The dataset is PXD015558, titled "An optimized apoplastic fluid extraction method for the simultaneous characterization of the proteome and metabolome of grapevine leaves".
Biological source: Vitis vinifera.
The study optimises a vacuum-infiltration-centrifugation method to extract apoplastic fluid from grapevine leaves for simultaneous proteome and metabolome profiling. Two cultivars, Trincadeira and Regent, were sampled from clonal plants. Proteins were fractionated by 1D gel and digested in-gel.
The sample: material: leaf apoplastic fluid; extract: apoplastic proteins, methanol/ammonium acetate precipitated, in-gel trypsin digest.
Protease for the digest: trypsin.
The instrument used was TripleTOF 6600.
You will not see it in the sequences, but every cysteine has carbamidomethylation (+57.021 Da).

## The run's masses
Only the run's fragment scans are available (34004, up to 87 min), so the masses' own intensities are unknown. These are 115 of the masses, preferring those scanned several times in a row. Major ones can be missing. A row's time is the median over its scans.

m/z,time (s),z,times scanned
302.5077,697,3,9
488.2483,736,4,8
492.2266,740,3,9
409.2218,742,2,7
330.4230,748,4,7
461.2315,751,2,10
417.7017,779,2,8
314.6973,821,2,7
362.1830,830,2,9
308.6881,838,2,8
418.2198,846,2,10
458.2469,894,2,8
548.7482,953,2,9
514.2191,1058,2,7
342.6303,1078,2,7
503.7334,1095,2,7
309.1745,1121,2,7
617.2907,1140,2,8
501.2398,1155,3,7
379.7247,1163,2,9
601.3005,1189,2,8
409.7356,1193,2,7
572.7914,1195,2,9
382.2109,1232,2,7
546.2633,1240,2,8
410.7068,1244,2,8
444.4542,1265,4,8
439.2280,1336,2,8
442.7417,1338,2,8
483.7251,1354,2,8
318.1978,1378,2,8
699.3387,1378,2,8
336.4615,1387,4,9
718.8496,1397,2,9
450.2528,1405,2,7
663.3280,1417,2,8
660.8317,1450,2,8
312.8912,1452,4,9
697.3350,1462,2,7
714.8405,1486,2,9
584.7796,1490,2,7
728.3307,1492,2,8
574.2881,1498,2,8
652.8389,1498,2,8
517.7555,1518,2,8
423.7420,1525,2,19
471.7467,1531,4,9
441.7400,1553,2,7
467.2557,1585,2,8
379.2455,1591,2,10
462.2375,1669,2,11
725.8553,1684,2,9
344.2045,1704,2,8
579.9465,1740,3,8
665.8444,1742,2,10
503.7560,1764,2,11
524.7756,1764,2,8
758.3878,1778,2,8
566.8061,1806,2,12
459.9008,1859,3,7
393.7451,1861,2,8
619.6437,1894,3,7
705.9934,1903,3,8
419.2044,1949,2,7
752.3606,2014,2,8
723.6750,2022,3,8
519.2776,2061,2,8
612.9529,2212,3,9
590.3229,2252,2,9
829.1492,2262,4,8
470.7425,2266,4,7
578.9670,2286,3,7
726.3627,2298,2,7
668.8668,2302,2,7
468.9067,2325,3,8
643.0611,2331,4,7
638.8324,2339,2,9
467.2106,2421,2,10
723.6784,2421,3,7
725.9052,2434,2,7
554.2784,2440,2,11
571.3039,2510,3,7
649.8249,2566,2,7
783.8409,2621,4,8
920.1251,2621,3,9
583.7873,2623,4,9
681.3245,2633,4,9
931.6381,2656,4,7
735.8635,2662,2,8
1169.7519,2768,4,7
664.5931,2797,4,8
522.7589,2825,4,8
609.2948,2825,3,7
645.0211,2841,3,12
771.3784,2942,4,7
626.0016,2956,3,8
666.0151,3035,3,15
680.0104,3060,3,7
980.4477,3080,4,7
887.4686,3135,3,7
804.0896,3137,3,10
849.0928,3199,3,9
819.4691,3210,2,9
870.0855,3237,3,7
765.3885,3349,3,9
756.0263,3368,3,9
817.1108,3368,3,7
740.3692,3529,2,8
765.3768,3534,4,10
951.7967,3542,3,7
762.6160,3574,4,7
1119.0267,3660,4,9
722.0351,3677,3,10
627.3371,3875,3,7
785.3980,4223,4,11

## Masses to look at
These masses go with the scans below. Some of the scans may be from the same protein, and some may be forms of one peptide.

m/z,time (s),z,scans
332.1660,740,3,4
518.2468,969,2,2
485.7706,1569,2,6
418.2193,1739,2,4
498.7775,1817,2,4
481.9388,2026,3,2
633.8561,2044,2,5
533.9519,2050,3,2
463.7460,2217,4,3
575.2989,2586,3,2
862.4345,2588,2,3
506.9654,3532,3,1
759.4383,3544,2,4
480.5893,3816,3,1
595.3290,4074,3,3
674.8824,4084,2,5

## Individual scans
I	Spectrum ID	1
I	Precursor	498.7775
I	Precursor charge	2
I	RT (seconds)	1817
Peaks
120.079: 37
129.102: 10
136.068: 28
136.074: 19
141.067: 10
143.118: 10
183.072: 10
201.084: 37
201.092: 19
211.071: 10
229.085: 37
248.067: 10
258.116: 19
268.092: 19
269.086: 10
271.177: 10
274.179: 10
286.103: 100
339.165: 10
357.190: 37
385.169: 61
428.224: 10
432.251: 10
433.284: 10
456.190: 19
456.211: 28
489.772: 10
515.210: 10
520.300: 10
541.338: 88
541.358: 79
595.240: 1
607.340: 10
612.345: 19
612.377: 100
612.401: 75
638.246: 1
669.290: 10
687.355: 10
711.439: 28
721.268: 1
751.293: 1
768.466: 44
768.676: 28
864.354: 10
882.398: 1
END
Putative peptide: [+26.0157]-DSGVAPGLVR
Certainty: 80%
Source protein: Peroxidase 5 (GSVIVT00037159001, A7QEU4), if the peptide is right
Ion assignments:
201.084 → a2
211.071 → b2-H2O
229.085 → b2
258.116 → a3
268.092 → b3-H2O
271.177 → y5²⁺
274.179 → y2
286.103 → b3
385.169 → b4
456.211 → b5
489.772 → p-H2O²⁺
541.338 → y5
612.377 → y6
711.439 → y7
768.466 → y8

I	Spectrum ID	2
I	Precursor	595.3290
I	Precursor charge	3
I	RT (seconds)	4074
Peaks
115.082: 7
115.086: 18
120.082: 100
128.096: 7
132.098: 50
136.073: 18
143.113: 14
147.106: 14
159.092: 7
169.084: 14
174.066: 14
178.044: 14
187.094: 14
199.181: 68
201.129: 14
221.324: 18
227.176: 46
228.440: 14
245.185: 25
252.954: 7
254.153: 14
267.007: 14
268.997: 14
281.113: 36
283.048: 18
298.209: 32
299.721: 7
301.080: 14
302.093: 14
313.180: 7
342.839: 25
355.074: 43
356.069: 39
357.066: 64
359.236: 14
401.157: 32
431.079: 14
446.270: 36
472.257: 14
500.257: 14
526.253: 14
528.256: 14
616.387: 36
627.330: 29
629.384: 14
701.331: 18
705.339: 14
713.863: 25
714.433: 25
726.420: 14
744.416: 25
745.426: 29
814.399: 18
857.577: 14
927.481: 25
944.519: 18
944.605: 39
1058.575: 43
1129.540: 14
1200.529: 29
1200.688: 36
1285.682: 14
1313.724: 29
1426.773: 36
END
Putative peptide: IIADDVVNSLDRDLLL
Certainty: 99%
Source protein: a variant or close relative of GDSL esterase/lipase (VitviT2T_015148, A0ABY9CLX3)
Ion assignments:
132.098 → y1
199.181 → a2
227.176 → b2
245.185 → y2
298.209 → b3
302.093 → ADD internal
313.180 → VVN internal
401.157 → ADDV internal
528.256 → b5
627.330 → b6
629.384 → y5
705.339 → b13-NH3²⁺
713.863 → b13²⁺
726.420 → b7
744.416 → y6
927.481 → b9
944.519 → y8
1058.575 → y9
1426.773 → b13

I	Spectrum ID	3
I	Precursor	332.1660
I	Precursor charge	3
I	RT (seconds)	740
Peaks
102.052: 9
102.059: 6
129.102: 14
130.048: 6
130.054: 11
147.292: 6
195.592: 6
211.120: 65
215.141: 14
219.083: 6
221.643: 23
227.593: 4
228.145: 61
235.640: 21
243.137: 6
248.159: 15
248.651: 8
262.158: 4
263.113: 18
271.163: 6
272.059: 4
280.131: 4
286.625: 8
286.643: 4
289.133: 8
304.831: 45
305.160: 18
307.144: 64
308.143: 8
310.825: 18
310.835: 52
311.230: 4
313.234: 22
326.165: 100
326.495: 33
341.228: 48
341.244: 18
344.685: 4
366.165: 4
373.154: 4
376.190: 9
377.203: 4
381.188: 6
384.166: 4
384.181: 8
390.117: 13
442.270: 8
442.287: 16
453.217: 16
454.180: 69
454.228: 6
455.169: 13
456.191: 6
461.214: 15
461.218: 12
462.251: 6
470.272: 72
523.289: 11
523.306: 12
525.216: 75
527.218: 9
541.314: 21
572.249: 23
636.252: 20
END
Putative peptide: ARLEAM[+15.9949]CK
Certainty: 98%
Source protein: a variant or close relative of Peroxidase 5 (GSVIVT00037159001, A7QEU4)
Ion assignments:
129.102 → y1-H2O
195.592 → y3-CH4SO²⁺
211.120 → b2-NH3
215.141 → LE-CO internal
219.083 → y3-NH3²⁺
227.593 → y3²⁺
228.145 → b2
235.640 → b4²⁺
243.137 → LE internal
262.158 → b5-H2O²⁺
263.113 → y4²⁺
271.163 → b5²⁺
289.133 → y2-H2O
307.144 → y2
308.143 → y2 13C
310.835 → p-CH4SO³⁺
313.234 → a3
326.165 → p-H2O³⁺
326.495 → p-NH3³⁺
341.228 → b3
384.181 → y6²⁺
453.217 → y7-H2O²⁺
454.180 → y3
461.214 → LEAM[+15.9949] internal
461.218 → y4-CH4SO
470.272 → b4
523.306 → b5-H2O
525.216 → y4
541.314 → b5
636.252 → y5-H2O

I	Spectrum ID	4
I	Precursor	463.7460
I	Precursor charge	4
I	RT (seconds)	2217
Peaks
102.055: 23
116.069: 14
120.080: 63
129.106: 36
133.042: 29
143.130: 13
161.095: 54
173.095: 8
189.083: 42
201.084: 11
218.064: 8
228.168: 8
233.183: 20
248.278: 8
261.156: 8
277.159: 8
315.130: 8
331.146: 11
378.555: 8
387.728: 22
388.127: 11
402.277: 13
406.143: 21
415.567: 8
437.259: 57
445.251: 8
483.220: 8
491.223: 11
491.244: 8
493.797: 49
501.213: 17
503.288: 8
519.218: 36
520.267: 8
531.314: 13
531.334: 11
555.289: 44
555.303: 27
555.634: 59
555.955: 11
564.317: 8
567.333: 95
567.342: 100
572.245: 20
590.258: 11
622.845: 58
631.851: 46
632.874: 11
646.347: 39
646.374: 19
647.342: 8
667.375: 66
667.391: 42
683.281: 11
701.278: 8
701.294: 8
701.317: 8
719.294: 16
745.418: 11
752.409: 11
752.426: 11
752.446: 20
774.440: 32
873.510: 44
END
Putative peptide: TSCGLAEFIVKDEVRK
Certainty: 99%
Source protein: Peroxidase 5 (GSVIVT00037159001, A7QEU4)
Ion assignments:
102.055 → immonium E
120.080 → immonium F
133.042 → immonium C(cam)
161.095 → a2
189.083 → b2
201.084 → AE internal
228.168 → VK internal
261.156 → FI internal
331.146 → CGL internal
378.555 → y9³⁺
387.728 → y6²⁺
388.127 → b4-H2O
402.277 → y3
406.143 → b4
437.259 → y7²⁺
445.251 → y11³⁺
491.223 → a5
493.797 → y8²⁺
501.213 → b5-H2O
519.218 → b5
531.334 → y4
555.303 → y14³⁺
567.342 → y9²⁺
572.245 → b6-H2O
590.258 → b6
622.845 → y10-H2O²⁺
631.851 → y10²⁺
646.347 → y5
647.342 → y5 13C
667.375 → y11²⁺
701.294 → b7-H2O
719.294 → b7
752.426 → y13²⁺
774.440 → y6
873.510 → y7

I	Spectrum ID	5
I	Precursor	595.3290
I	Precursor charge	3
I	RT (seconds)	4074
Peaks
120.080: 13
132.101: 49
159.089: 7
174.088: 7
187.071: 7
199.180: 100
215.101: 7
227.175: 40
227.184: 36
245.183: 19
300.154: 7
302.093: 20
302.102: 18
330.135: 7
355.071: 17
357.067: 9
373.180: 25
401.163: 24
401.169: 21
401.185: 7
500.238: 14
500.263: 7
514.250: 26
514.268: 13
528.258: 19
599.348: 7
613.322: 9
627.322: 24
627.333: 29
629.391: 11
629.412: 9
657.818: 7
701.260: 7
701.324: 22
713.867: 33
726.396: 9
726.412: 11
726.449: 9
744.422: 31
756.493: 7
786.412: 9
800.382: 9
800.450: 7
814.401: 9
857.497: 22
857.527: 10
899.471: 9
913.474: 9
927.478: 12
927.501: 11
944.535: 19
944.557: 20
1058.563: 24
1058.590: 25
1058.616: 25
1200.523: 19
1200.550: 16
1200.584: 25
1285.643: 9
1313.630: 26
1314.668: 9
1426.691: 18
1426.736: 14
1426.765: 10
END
Same precursor as scan 2 and at about the same time. Recurring here: that scan's b9, b13²⁺, y1, y2, y5, y6, y8 and y9.
Putative peptide: IIADDVVNSLDRDLLL
Certainty: 99%
Source protein: a variant or close relative of GDSL esterase/lipase (VitviT2T_015148, A0ABY9CLX3)
Ion assignments:
132.101 → y1
187.071 → AD internal
199.180 → a2
215.101 → DV internal
227.175 → b2
245.183 → y2
300.154 → IAD internal
302.093 → ADD internal
401.163 → ADDV internal
500.238 → LDRD internal
500.263 → a5
528.258 → b5
627.333 → b6
629.391 → y5
713.867 → b13²⁺
726.396 → b7
726.412 → y6-H2O
744.422 → y6
857.497 → y7
899.471 → a9
927.478 → b9
927.501 → y8-NH3
944.535 → y8
1058.590 → y9
1426.736 → b13

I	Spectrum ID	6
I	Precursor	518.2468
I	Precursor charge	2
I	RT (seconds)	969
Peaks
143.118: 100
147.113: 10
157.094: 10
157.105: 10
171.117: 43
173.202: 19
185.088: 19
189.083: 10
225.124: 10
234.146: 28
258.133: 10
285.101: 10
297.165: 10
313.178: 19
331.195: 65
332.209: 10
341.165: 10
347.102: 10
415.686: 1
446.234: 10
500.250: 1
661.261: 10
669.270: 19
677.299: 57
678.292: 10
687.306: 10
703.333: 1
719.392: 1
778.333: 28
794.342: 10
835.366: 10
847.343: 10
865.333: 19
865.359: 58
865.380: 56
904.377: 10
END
Putative peptide: GLSTCADPSK
Certainty: 95%
Source protein: GDSL esterase/lipase (VitviT2T_015148, A0ABY9CLX3)
Ion assignments:
143.118 → a2
147.113 → y1
171.117 → b2
234.146 → y2
313.178 → y3-H2O
331.195 → y3
347.102 → CAD internal
446.234 → y4
500.250 → y5-NH3
677.299 → y6
678.292 → y6 13C
687.306 → b7-H2O
778.333 → y7
847.343 → y8-H2O
865.380 → y8

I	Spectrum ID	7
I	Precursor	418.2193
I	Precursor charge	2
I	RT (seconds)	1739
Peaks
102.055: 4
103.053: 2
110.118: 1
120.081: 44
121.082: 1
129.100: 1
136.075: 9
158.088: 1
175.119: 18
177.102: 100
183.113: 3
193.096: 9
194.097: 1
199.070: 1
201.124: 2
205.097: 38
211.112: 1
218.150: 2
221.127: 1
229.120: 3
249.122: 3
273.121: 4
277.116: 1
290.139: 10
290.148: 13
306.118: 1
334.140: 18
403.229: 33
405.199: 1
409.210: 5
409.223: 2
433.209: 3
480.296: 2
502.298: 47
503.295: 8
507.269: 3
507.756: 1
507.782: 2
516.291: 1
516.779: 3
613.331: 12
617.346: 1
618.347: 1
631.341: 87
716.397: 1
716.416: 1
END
Putative peptide: GFEVIDR
Certainty: 99%
Source protein: a variant or close relative of Peroxidase 5 (GSVIVT00037159001, A7QEU4)
Ion assignments:
102.055 → immonium E
120.081 → immonium F
121.082 → immonium F 13C
175.119 → y1
177.102 → a2
201.124 → EV-CO internal
205.097 → b2
211.112 → EV-H2O internal
229.120 → EV internal
249.122 → FE-CO internal
273.121 → y2-NH3
277.116 → FE internal
290.148 → y2
334.140 → b3
403.229 → y3
409.210 → p-H2O²⁺
433.209 → b4
502.298 → y4
503.295 → y4 13C
613.331 → y5-H2O
631.341 → y5

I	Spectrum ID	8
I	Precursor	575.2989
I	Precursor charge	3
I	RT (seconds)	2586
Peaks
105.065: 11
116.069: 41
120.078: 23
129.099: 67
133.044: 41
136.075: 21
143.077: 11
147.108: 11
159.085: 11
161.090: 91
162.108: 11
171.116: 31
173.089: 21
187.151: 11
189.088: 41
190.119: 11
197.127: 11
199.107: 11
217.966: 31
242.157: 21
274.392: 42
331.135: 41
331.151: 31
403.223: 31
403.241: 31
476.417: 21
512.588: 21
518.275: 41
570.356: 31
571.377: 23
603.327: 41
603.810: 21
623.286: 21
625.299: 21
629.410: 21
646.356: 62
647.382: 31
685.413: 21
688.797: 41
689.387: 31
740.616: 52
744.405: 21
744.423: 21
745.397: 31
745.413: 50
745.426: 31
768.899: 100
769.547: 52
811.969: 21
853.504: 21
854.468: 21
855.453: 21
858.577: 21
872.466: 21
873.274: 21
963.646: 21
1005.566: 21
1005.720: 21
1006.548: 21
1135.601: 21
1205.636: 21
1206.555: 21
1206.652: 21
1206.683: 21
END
Relative to scan 4, this peptide measures about 128.08 Da lighter. Recurring here: scan 4's b2. Moved by the same mass, divided by the ion's charge: that scan's y5 to 518.275 (y4 here), y6 to 646.356 (y5 here), y7 to 745.426 (y6 here), y11²⁺ to 603.327 (y10²⁺ here).
Putative peptide: TSCGLAEFIVKDEVR
Certainty: 99%
Source protein: Peroxidase 5 (GSVIVT00037159001, A7QEU4)
Ion assignments:
120.078 → immonium F
133.044 → immonium C(cam)
161.090 → a2
189.088 → b2
403.223 → y3
518.275 → y4
603.327 → y10²⁺
603.810 → b11²⁺
646.356 → y5
745.426 → y6
1005.566 → y8
1205.636 → y10
1206.652 → b11

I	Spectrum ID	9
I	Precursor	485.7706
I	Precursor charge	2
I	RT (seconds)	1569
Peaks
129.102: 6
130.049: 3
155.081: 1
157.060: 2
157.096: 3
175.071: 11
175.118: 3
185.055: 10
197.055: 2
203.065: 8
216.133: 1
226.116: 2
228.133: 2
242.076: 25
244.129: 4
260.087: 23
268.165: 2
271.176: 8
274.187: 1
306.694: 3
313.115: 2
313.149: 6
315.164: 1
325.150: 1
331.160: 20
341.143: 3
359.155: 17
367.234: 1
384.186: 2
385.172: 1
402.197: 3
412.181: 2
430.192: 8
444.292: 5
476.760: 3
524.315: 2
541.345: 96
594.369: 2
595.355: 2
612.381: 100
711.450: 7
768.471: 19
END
Putative peptide: DSGVAPGLVR
Certainty: 99%
Source protein: Peroxidase 5 (GSVIVT00037159001, A7QEU4)
Ion assignments:
129.102 → GV-CO internal
155.081 → PG internal
157.096 → GV internal
175.071 → a2
175.118 → y1
185.055 → b2-H2O
203.065 → b2
226.116 → APG internal
228.133 → GVA internal
242.076 → b3-H2O
244.129 → SGV internal
260.087 → b3
268.165 → VAP internal
271.176 → y5²⁺
274.187 → y2
306.694 → y6²⁺
315.164 → SGVA internal
331.160 → a4
341.143 → b4-H2O
359.155 → b4
367.234 → PGLV internal
402.197 → a5
412.181 → b5-H2O
430.192 → b5
444.292 → y4
476.760 → p-H2O²⁺
524.315 → y5-NH3
541.345 → y5
595.355 → y6-NH3
612.381 → y6
711.450 → y7
768.471 → y8

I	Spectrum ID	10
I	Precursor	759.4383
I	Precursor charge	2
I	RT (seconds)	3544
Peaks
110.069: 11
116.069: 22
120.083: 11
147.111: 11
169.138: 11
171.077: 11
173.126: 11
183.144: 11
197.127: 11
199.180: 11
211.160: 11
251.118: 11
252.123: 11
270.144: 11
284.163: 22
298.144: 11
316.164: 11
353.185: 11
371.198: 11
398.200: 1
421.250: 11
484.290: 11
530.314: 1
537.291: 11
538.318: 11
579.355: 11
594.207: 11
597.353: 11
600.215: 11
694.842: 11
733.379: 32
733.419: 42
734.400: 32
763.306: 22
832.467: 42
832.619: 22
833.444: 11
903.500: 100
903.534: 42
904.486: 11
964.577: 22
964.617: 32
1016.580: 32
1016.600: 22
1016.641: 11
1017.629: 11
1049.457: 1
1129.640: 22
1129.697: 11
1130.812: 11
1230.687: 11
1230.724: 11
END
Putative peptide: SSLTLLAVPNSFLR
Certainty: 99%
Source protein: Fasciclin-like arabinogalactan protein 4 (FLA4_0, A0A438G132)
Ion assignments:
120.083 → immonium F
270.144 → b3-H2O
371.198 → b4-H2O
398.200 → VPNS internal
484.290 → b5-H2O
597.353 → b6-H2O
733.419 → y6
832.467 → y7
903.500 → y8
1016.580 → y9
1129.697 → y10
1230.687 → b12
1230.724 → y11

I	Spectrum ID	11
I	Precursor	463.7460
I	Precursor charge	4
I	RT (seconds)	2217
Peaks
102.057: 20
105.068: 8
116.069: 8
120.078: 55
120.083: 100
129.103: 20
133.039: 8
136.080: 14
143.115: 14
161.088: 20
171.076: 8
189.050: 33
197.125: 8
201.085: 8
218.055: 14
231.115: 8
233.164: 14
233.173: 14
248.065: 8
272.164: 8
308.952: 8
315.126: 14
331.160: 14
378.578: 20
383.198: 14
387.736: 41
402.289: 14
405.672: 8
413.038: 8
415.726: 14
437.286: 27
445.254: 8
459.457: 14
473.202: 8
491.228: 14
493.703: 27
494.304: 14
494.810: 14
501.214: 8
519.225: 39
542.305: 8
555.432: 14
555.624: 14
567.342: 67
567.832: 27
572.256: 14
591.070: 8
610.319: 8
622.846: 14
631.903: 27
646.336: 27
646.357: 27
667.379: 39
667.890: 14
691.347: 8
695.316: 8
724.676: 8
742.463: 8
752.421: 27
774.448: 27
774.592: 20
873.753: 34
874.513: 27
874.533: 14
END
The same precursor as scan 4 and at about the same time. Recurring here: that scan's b5, y5, y6, y6²⁺, y9²⁺, y11²⁺, y11³⁺ and y13²⁺.
Putative peptide: TSCGLAEFIVKDEVRK
Certainty: 90%
Source protein: Peroxidase 5 (GSVIVT00037159001, A7QEU4)
Ion assignments:
102.057 → immonium E
120.083 → immonium F
129.103 → y1-H2O
161.088 → a2
171.076 → b2-H2O
387.736 → y6²⁺
402.289 → y3
445.254 → y11³⁺
491.228 → a5
501.214 → b5-H2O
519.225 → b5
567.342 → y9²⁺
572.256 → b6-H2O
622.846 → y10-H2O²⁺
646.357 → y5
667.379 → y11²⁺
667.890 → y11²⁺ 13C
752.421 → y13²⁺
774.448 → y6

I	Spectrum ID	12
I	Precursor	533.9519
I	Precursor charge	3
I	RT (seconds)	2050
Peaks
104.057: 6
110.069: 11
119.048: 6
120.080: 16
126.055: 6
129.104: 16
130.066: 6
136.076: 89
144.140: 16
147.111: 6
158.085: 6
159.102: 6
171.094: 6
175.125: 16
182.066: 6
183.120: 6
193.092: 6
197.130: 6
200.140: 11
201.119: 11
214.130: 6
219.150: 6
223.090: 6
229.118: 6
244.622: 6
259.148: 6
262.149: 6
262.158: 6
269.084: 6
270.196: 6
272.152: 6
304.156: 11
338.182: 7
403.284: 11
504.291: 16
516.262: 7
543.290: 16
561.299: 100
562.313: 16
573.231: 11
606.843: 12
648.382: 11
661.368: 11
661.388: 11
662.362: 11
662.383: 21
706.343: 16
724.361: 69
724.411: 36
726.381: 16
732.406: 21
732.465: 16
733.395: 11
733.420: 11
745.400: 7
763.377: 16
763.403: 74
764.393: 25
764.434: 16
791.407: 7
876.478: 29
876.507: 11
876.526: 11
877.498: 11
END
Putative peptide: LKTAYADIYGTVER
Certainty: 90%
Source protein: GDSL esterase/lipase (VitviT2T_015148, A0ABY9CLX3)
Ion assignments:
136.076 → immonium Y
175.125 → y1
229.118 → DI internal
272.152 → y5-H2O²⁺
304.156 → y2
504.291 → y4
543.290 → y5-H2O
561.299 → y5
648.382 → b6
706.343 → y6-H2O
724.361 → y6
745.400 → b7-H2O
763.403 → b7
876.478 → b8

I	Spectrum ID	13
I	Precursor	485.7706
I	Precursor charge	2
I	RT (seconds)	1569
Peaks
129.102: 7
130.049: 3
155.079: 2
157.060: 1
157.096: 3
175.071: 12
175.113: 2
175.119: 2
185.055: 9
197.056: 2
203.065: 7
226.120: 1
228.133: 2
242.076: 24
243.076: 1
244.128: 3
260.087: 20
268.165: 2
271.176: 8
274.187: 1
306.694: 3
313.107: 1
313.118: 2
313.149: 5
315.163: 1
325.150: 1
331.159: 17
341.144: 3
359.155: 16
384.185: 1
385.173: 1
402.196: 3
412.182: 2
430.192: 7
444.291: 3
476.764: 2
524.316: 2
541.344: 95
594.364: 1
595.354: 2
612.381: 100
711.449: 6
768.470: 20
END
The same precursor as scan 9 and at about the same time. Recurring here: that scan's y2, y4, y5, y5²⁺, y6, y6²⁺, y7 and y8.
Putative peptide: DSGVAPGLVR
Certainty: 99%
Source protein: Peroxidase 5 (GSVIVT00037159001, A7QEU4)
Ion assignments:
129.102 → GV-CO internal
155.079 → PG internal
157.096 → GV internal
175.071 → a2
175.119 → y1
185.055 → b2-H2O
203.065 → b2
226.120 → APG internal
228.133 → GVA internal
242.076 → b3-H2O
243.076 → b3-H2O 13C
244.128 → SGV internal
260.087 → b3
268.165 → VAP internal
271.176 → y5²⁺
274.187 → y2
306.694 → y6²⁺
315.163 → SGVA internal
331.159 → a4
341.144 → b4-H2O
359.155 → b4
402.196 → a5
412.182 → b5-H2O
430.192 → b5
444.291 → y4
476.764 → p-H2O²⁺
524.316 → y5-NH3
541.344 → y5
595.354 → y6-NH3
612.381 → y6
711.449 → y7
768.470 → y8

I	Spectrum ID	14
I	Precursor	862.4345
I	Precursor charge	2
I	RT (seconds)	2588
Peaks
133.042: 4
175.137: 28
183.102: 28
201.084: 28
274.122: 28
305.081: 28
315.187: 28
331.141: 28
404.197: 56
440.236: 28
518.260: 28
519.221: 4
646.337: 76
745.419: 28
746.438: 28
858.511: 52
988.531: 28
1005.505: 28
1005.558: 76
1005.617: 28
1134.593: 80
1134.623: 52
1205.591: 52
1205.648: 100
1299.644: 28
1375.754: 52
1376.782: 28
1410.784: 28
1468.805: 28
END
The same neutral mass as scan 8, at another charge and at about the same time. Shared peaks include scan 8's y6, y8 and y10.
Putative peptide: TSCGLAEFIVKDEVR
Certainty: 99%
Source protein: Peroxidase 5 (GSVIVT00037159001, A7QEU4)
Ion assignments:
133.042 → immonium C(cam)
201.084 → AE internal
331.141 → CGL internal
518.260 → y4
519.221 → b5
646.337 → y5
745.419 → y6
858.511 → y7
988.531 → y8-NH3
1005.558 → y8
1134.623 → y9
1205.648 → y10
1375.754 → y12

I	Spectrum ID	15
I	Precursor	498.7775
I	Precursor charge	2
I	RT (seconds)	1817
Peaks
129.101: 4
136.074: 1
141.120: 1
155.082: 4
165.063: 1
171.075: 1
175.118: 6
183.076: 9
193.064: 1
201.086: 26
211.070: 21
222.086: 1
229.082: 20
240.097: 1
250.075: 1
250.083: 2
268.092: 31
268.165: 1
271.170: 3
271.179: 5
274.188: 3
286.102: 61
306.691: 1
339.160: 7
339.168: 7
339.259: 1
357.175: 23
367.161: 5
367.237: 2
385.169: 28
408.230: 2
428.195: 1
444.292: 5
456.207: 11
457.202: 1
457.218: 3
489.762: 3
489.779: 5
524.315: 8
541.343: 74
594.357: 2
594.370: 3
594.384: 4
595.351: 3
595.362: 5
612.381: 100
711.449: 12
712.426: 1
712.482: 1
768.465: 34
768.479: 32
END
Against scan 9, this peptide measures about 26.01 Da heavier. Shared peaks include scan 9's y2, y4, y5, y5²⁺, y6, y6²⁺, y7 and y8. Shifted by that mass: that scan's b2 to 229.082, b3 to 286.102, b4 to 385.169, b5 to 456.207.
Putative peptide: [+26.0157]-DSGVAPGLVR
Certainty: 85%
Source protein: Peroxidase 5 (GSVIVT00037159001, A7QEU4)
Ion assignments:
155.082 → PG internal
175.118 → y1
201.086 → a2
211.070 → b2-H2O
229.082 → b2
268.092 → b3-H2O
268.165 → VAP internal
271.179 → y5²⁺
274.188 → y2
286.102 → b3
306.691 → y6²⁺
357.175 → a4
367.161 → b4-H2O
367.237 → PGLV internal
385.169 → b4
444.292 → y4
456.207 → b5
457.218 → b5 13C
489.779 → p-H2O²⁺
524.315 → y5-NH3
541.343 → y5
595.351 → y6-NH3
612.381 → y6
711.449 → y7
768.479 → y8

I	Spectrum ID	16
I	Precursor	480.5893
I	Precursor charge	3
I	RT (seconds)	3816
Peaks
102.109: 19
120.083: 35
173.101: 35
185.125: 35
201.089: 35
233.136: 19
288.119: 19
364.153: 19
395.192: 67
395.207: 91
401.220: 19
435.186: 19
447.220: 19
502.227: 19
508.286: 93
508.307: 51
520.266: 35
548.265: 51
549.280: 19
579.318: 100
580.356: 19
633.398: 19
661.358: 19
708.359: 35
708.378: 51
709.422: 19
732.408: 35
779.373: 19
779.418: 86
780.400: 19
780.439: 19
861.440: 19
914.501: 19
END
Putative peptide: LATDFIAEALGYR
Certainty: 99%
Source protein: GDSL esterase/lipase (VitviT2T_015148, A0ABY9CLX3)
Ion assignments:
120.083 → immonium F
185.125 → b2
201.089 → AE internal
288.119 → ATD internal
364.153 → TDF internal
395.207 → y3
435.186 → ATDF internal
447.220 → DFIA internal
508.286 → y4
520.266 → y9²⁺
548.265 → b5
579.318 → y5
661.358 → b6
708.359 → y6
732.408 → b7
779.418 → y7
861.440 → b8

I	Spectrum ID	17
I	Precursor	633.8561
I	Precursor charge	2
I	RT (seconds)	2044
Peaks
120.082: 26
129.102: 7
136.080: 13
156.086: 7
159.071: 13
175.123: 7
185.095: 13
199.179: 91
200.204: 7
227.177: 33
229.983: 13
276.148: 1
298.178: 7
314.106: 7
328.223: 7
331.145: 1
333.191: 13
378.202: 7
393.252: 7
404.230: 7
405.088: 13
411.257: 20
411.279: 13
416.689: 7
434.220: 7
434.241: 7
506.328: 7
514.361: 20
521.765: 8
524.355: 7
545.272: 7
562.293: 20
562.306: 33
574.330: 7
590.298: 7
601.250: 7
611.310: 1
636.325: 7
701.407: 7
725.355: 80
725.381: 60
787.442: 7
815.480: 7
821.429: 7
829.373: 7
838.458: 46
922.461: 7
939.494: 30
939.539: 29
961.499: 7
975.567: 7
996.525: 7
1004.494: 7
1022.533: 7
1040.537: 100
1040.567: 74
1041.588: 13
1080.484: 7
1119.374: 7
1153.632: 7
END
Putative peptide: LITTLYQTTGR
Certainty: 99%
Source protein: Fasciclin-like arabinogalactan protein 4 (FLA4_0, A0A438G132)
Ion assignments:
175.123 → y1
199.179 → a2
227.177 → b2
328.223 → b3
333.191 → y3
378.202 → TLY internal
411.257 → b4-H2O
434.241 → y4
524.355 → b5-H2O
545.272 → y5-NH3
562.293 → y5
725.355 → y6
815.480 → b7-H2O
821.429 → y7-NH3
838.458 → y7
922.461 → y8-NH3
939.494 → y8
1022.533 → y9-H2O
1040.537 → y9
1153.632 → y10

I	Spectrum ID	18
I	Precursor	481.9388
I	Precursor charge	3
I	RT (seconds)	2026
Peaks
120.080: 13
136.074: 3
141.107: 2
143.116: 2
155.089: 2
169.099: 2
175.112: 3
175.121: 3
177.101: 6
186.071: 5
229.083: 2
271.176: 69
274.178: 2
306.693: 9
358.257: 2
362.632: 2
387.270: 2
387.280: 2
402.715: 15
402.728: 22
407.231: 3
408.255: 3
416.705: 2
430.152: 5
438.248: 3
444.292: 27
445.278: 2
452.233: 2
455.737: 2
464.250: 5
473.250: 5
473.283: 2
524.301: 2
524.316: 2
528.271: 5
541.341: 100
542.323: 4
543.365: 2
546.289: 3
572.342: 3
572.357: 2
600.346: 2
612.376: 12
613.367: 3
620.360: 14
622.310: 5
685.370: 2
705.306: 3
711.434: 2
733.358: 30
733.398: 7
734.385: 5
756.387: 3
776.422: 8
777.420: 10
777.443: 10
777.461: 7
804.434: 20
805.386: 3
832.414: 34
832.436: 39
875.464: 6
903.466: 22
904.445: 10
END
Compared with scan 9, this peptide measures about 473.27 Da heavier. Shared peaks include scan 9's y1, y4, y5, y5²⁺, y6, y6²⁺ and y7. Shifted by that mass: scan 9's b3 to 733.358 (b7 here), b4 to 832.436 (b8 here), b5 to 903.466 (b9 here).
Putative peptide: GFIRDSGVAPGLVR
Certainty: 99%
Source protein: Peroxidase 5 (GSVIVT00037159001, A7QEU4)
Ion assignments:
120.080 → immonium F
169.099 → AP internal
175.121 → y1
177.101 → a2
271.176 → y5²⁺
274.178 → y2
306.693 → y6²⁺
387.270 → y3
416.705 → b8²⁺
444.292 → y4
452.233 → b9²⁺
524.316 → y5-NH3
541.341 → y5
612.376 → y6
620.360 → y12²⁺
685.370 → y13-NH3²⁺
711.434 → y7
733.358 → b7
804.434 → a8
832.436 → b8
875.464 → a9
903.466 → b9

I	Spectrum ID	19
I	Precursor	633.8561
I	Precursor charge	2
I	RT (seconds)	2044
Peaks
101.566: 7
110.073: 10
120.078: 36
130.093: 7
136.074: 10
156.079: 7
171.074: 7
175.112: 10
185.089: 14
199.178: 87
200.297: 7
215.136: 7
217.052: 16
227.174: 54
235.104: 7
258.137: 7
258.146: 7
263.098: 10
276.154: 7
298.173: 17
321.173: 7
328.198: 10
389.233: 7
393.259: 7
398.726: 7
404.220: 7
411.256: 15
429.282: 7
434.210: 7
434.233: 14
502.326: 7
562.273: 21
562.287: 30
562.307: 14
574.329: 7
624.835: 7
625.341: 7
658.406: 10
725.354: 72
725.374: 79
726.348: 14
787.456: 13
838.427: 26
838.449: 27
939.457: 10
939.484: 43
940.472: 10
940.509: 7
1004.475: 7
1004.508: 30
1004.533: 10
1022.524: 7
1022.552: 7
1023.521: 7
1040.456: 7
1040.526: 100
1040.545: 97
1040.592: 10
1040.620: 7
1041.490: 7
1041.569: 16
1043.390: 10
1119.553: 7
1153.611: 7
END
Same precursor as scan 17 and at about the same time. Recurring here: that scan's b2, y4, y5, y6, y7, y8, y9 and y10.
Putative peptide: LITTLYQTTGR
Certainty: 99%
Source protein: Fasciclin-like arabinogalactan protein 4 (FLA4_0, A0A438G132)
Ion assignments:
136.074 → immonium Y
175.112 → y1
199.178 → a2
215.136 → IT internal
227.174 → b2
411.256 → b4-H2O
434.233 → y4
562.287 → y5
624.835 → p-H2O²⁺
625.341 → p-NH3²⁺
725.354 → y6
726.348 → y6 13C
838.449 → y7
939.484 → y8
940.472 → y8 13C
1022.524 → y9-H2O
1023.521 → y9-NH3
1040.545 → y9
1153.611 → y10

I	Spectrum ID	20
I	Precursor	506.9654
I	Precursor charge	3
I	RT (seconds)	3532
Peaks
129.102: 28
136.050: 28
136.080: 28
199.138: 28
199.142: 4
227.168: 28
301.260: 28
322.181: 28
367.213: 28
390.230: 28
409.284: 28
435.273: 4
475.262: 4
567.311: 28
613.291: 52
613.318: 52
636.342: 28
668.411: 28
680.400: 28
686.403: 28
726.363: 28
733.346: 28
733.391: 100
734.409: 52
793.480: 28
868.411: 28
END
Putative peptide: SSLTLLAVPNSFLR as its M+1 isotope
Certainty: 90%
Source protein: Fasciclin-like arabinogalactan protein 4 (FLA4_0, A0A438G132)
Ion assignments:
435.273 → y3
636.342 → y5
686.403 → b7
733.391 → y6

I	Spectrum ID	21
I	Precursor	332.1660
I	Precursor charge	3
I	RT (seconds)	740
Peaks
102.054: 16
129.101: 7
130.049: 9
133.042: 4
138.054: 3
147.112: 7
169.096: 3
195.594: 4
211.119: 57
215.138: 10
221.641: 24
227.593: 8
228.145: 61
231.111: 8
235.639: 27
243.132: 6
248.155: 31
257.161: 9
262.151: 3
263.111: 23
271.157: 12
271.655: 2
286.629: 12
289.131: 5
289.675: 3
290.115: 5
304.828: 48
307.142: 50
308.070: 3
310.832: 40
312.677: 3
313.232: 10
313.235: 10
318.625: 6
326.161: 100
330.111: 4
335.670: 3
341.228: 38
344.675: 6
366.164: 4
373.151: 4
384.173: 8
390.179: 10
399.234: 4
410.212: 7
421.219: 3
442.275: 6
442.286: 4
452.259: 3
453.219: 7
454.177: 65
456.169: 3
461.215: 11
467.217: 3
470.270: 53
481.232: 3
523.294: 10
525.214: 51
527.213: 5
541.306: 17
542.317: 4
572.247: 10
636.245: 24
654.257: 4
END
The same precursor as scan 3 and at about the same time. Shared peaks include that scan's b5, b5²⁺, y2, y3, y3²⁺, y4, y4²⁺ and y6²⁺.
Putative peptide: ARLEAM[+15.9949]CK
Certainty: 99%
Source protein: a variant or close relative of Peroxidase 5 (GSVIVT00037159001, A7QEU4)
Ion assignments:
102.054 → immonium E
129.101 → y1-H2O
133.042 → immonium C(cam)
147.112 → y1
195.594 → y3-CH4SO²⁺
211.119 → b2-NH3
215.138 → LE-CO internal
227.593 → y3²⁺
228.145 → b2
231.111 → y4-CH4SO²⁺
235.639 → b4²⁺
243.132 → LE internal
262.151 → b5-H2O²⁺
263.111 → y4²⁺
271.157 → b5²⁺
271.655 → b5²⁺ 13C
289.131 → y2-H2O
290.115 → y2-NH3
307.142 → y2
308.070 → M[+15.9949]C internal
310.832 → p-CH4SO³⁺
313.235 → a3
318.625 → y5-H2O²⁺
326.161 → p-H2O³⁺
335.670 → b6-H2O²⁺
341.228 → b3
344.675 → b6²⁺
384.173 → y6²⁺
390.179 → y3-CH4SO
399.234 → RLE internal
442.275 → a4
452.259 → b4-H2O
453.219 → y7-H2O²⁺
454.177 → y3
461.215 → y4-CH4SO
470.270 → b4
523.294 → b5-H2O
525.214 → y4
541.306 → b5
542.317 → b5 13C
636.245 → y5-H2O
654.257 → y5

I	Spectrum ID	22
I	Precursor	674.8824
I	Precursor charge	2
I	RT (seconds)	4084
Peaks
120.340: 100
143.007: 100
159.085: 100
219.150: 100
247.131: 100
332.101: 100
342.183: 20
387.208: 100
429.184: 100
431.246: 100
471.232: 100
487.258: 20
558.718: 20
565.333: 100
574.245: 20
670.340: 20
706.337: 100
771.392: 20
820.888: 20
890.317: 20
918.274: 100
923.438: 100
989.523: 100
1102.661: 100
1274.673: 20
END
Putative peptide: not identified

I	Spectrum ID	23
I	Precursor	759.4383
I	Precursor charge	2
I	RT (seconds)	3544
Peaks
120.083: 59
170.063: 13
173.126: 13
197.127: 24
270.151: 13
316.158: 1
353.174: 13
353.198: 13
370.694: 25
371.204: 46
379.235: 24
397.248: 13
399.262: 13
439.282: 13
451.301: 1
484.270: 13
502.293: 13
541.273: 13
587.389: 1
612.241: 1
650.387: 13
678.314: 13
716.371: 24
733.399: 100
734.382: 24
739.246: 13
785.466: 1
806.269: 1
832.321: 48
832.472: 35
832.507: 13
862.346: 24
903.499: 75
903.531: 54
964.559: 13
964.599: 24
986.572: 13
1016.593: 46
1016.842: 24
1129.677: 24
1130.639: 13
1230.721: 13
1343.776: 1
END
Same precursor as scan 10 and at about the same time. Shared peaks include scan 10's y7, y8, y9 and y10.
Putative peptide: SSLTLLAVPNSFLR
Certainty: 99%
Source protein: Fasciclin-like arabinogalactan protein 4 (FLA4_0, A0A438G132)
Ion assignments:
120.083 → immonium F
197.127 → VP internal
270.151 → b3-H2O
371.204 → b4-H2O
399.262 → TLLA internal
484.270 → b5-H2O
502.293 → b5
716.371 → y6-NH3
733.399 → y6
785.466 → b8
832.472 → y7
903.499 → y8
1016.593 → y9
1129.677 → y10
1230.721 → b12
1343.776 → b13

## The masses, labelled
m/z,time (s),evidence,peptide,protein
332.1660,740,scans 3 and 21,ARLEAM[+15.9949]CK,a variant or close relative of GSVIVT00037159001
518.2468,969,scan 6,GLSTCADPSK,GDSL esterase/lipase (A0ABY9CLX3)
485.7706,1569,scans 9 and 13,DSGVAPGLVR,GSVIVT00037159001
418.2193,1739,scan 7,GFEVIDR,a variant or close relative of GSVIVT00037159001
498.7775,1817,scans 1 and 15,[+26.0157]-DSGVAPGLVR,GSVIVT00037159001
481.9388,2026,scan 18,GFIRDSGVAPGLVR,GSVIVT00037159001
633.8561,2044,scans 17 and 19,LITTLYQTTGR,Fasciclin-like arabinogalactan protein 4 (A0A438G132)
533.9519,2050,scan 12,LKTAYADIYGTVER,GDSL esterase/lipase (A0ABY9CLX3)
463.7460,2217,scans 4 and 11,TSCGLAEFIVKDEVRK,GSVIVT00037159001
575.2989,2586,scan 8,TSCGLAEFIVKDEVR,GSVIVT00037159001
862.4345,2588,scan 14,TSCGLAEFIVKDEVR,GSVIVT00037159001
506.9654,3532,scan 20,SSLTLLAVPNSFLR as its M+1 isotope,Fasciclin-like arabinogalactan protein 4 (A0A438G132)
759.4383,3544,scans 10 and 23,SSLTLLAVPNSFLR,Fasciclin-like arabinogalactan protein 4 (A0A438G132)
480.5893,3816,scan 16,LATDFIAEALGYR,GDSL esterase/lipase (A0ABY9CLX3)
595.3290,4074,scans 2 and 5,IIADDVVNSLDRDLLL,a variant or close relative of GDSL esterase/lipase (A0ABY9CLX3)
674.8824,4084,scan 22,unassigned,-

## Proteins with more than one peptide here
- Scans 2, 5, 6, 12 and 16: 4 peptides of GDSL esterase/lipase (VitviT2T_015148, A0ABY9CLX3) or of its close relatives.
- Scans 3, 4, 7, 8, 9, 11, 13, 14, 15, 18 and 21: 6 peptides of Peroxidase 5 (GSVIVT00037159001, A7QEU4) or of its close relatives. Scan 1 may belong here too.
- Scans 10, 17, 19, 20 and 23: 2 peptides of Fasciclin-like arabinogalactan protein 4 (FLA4_0, A0A438G132). These scans cover residues 61-74 and 114-124 of its 498 residues.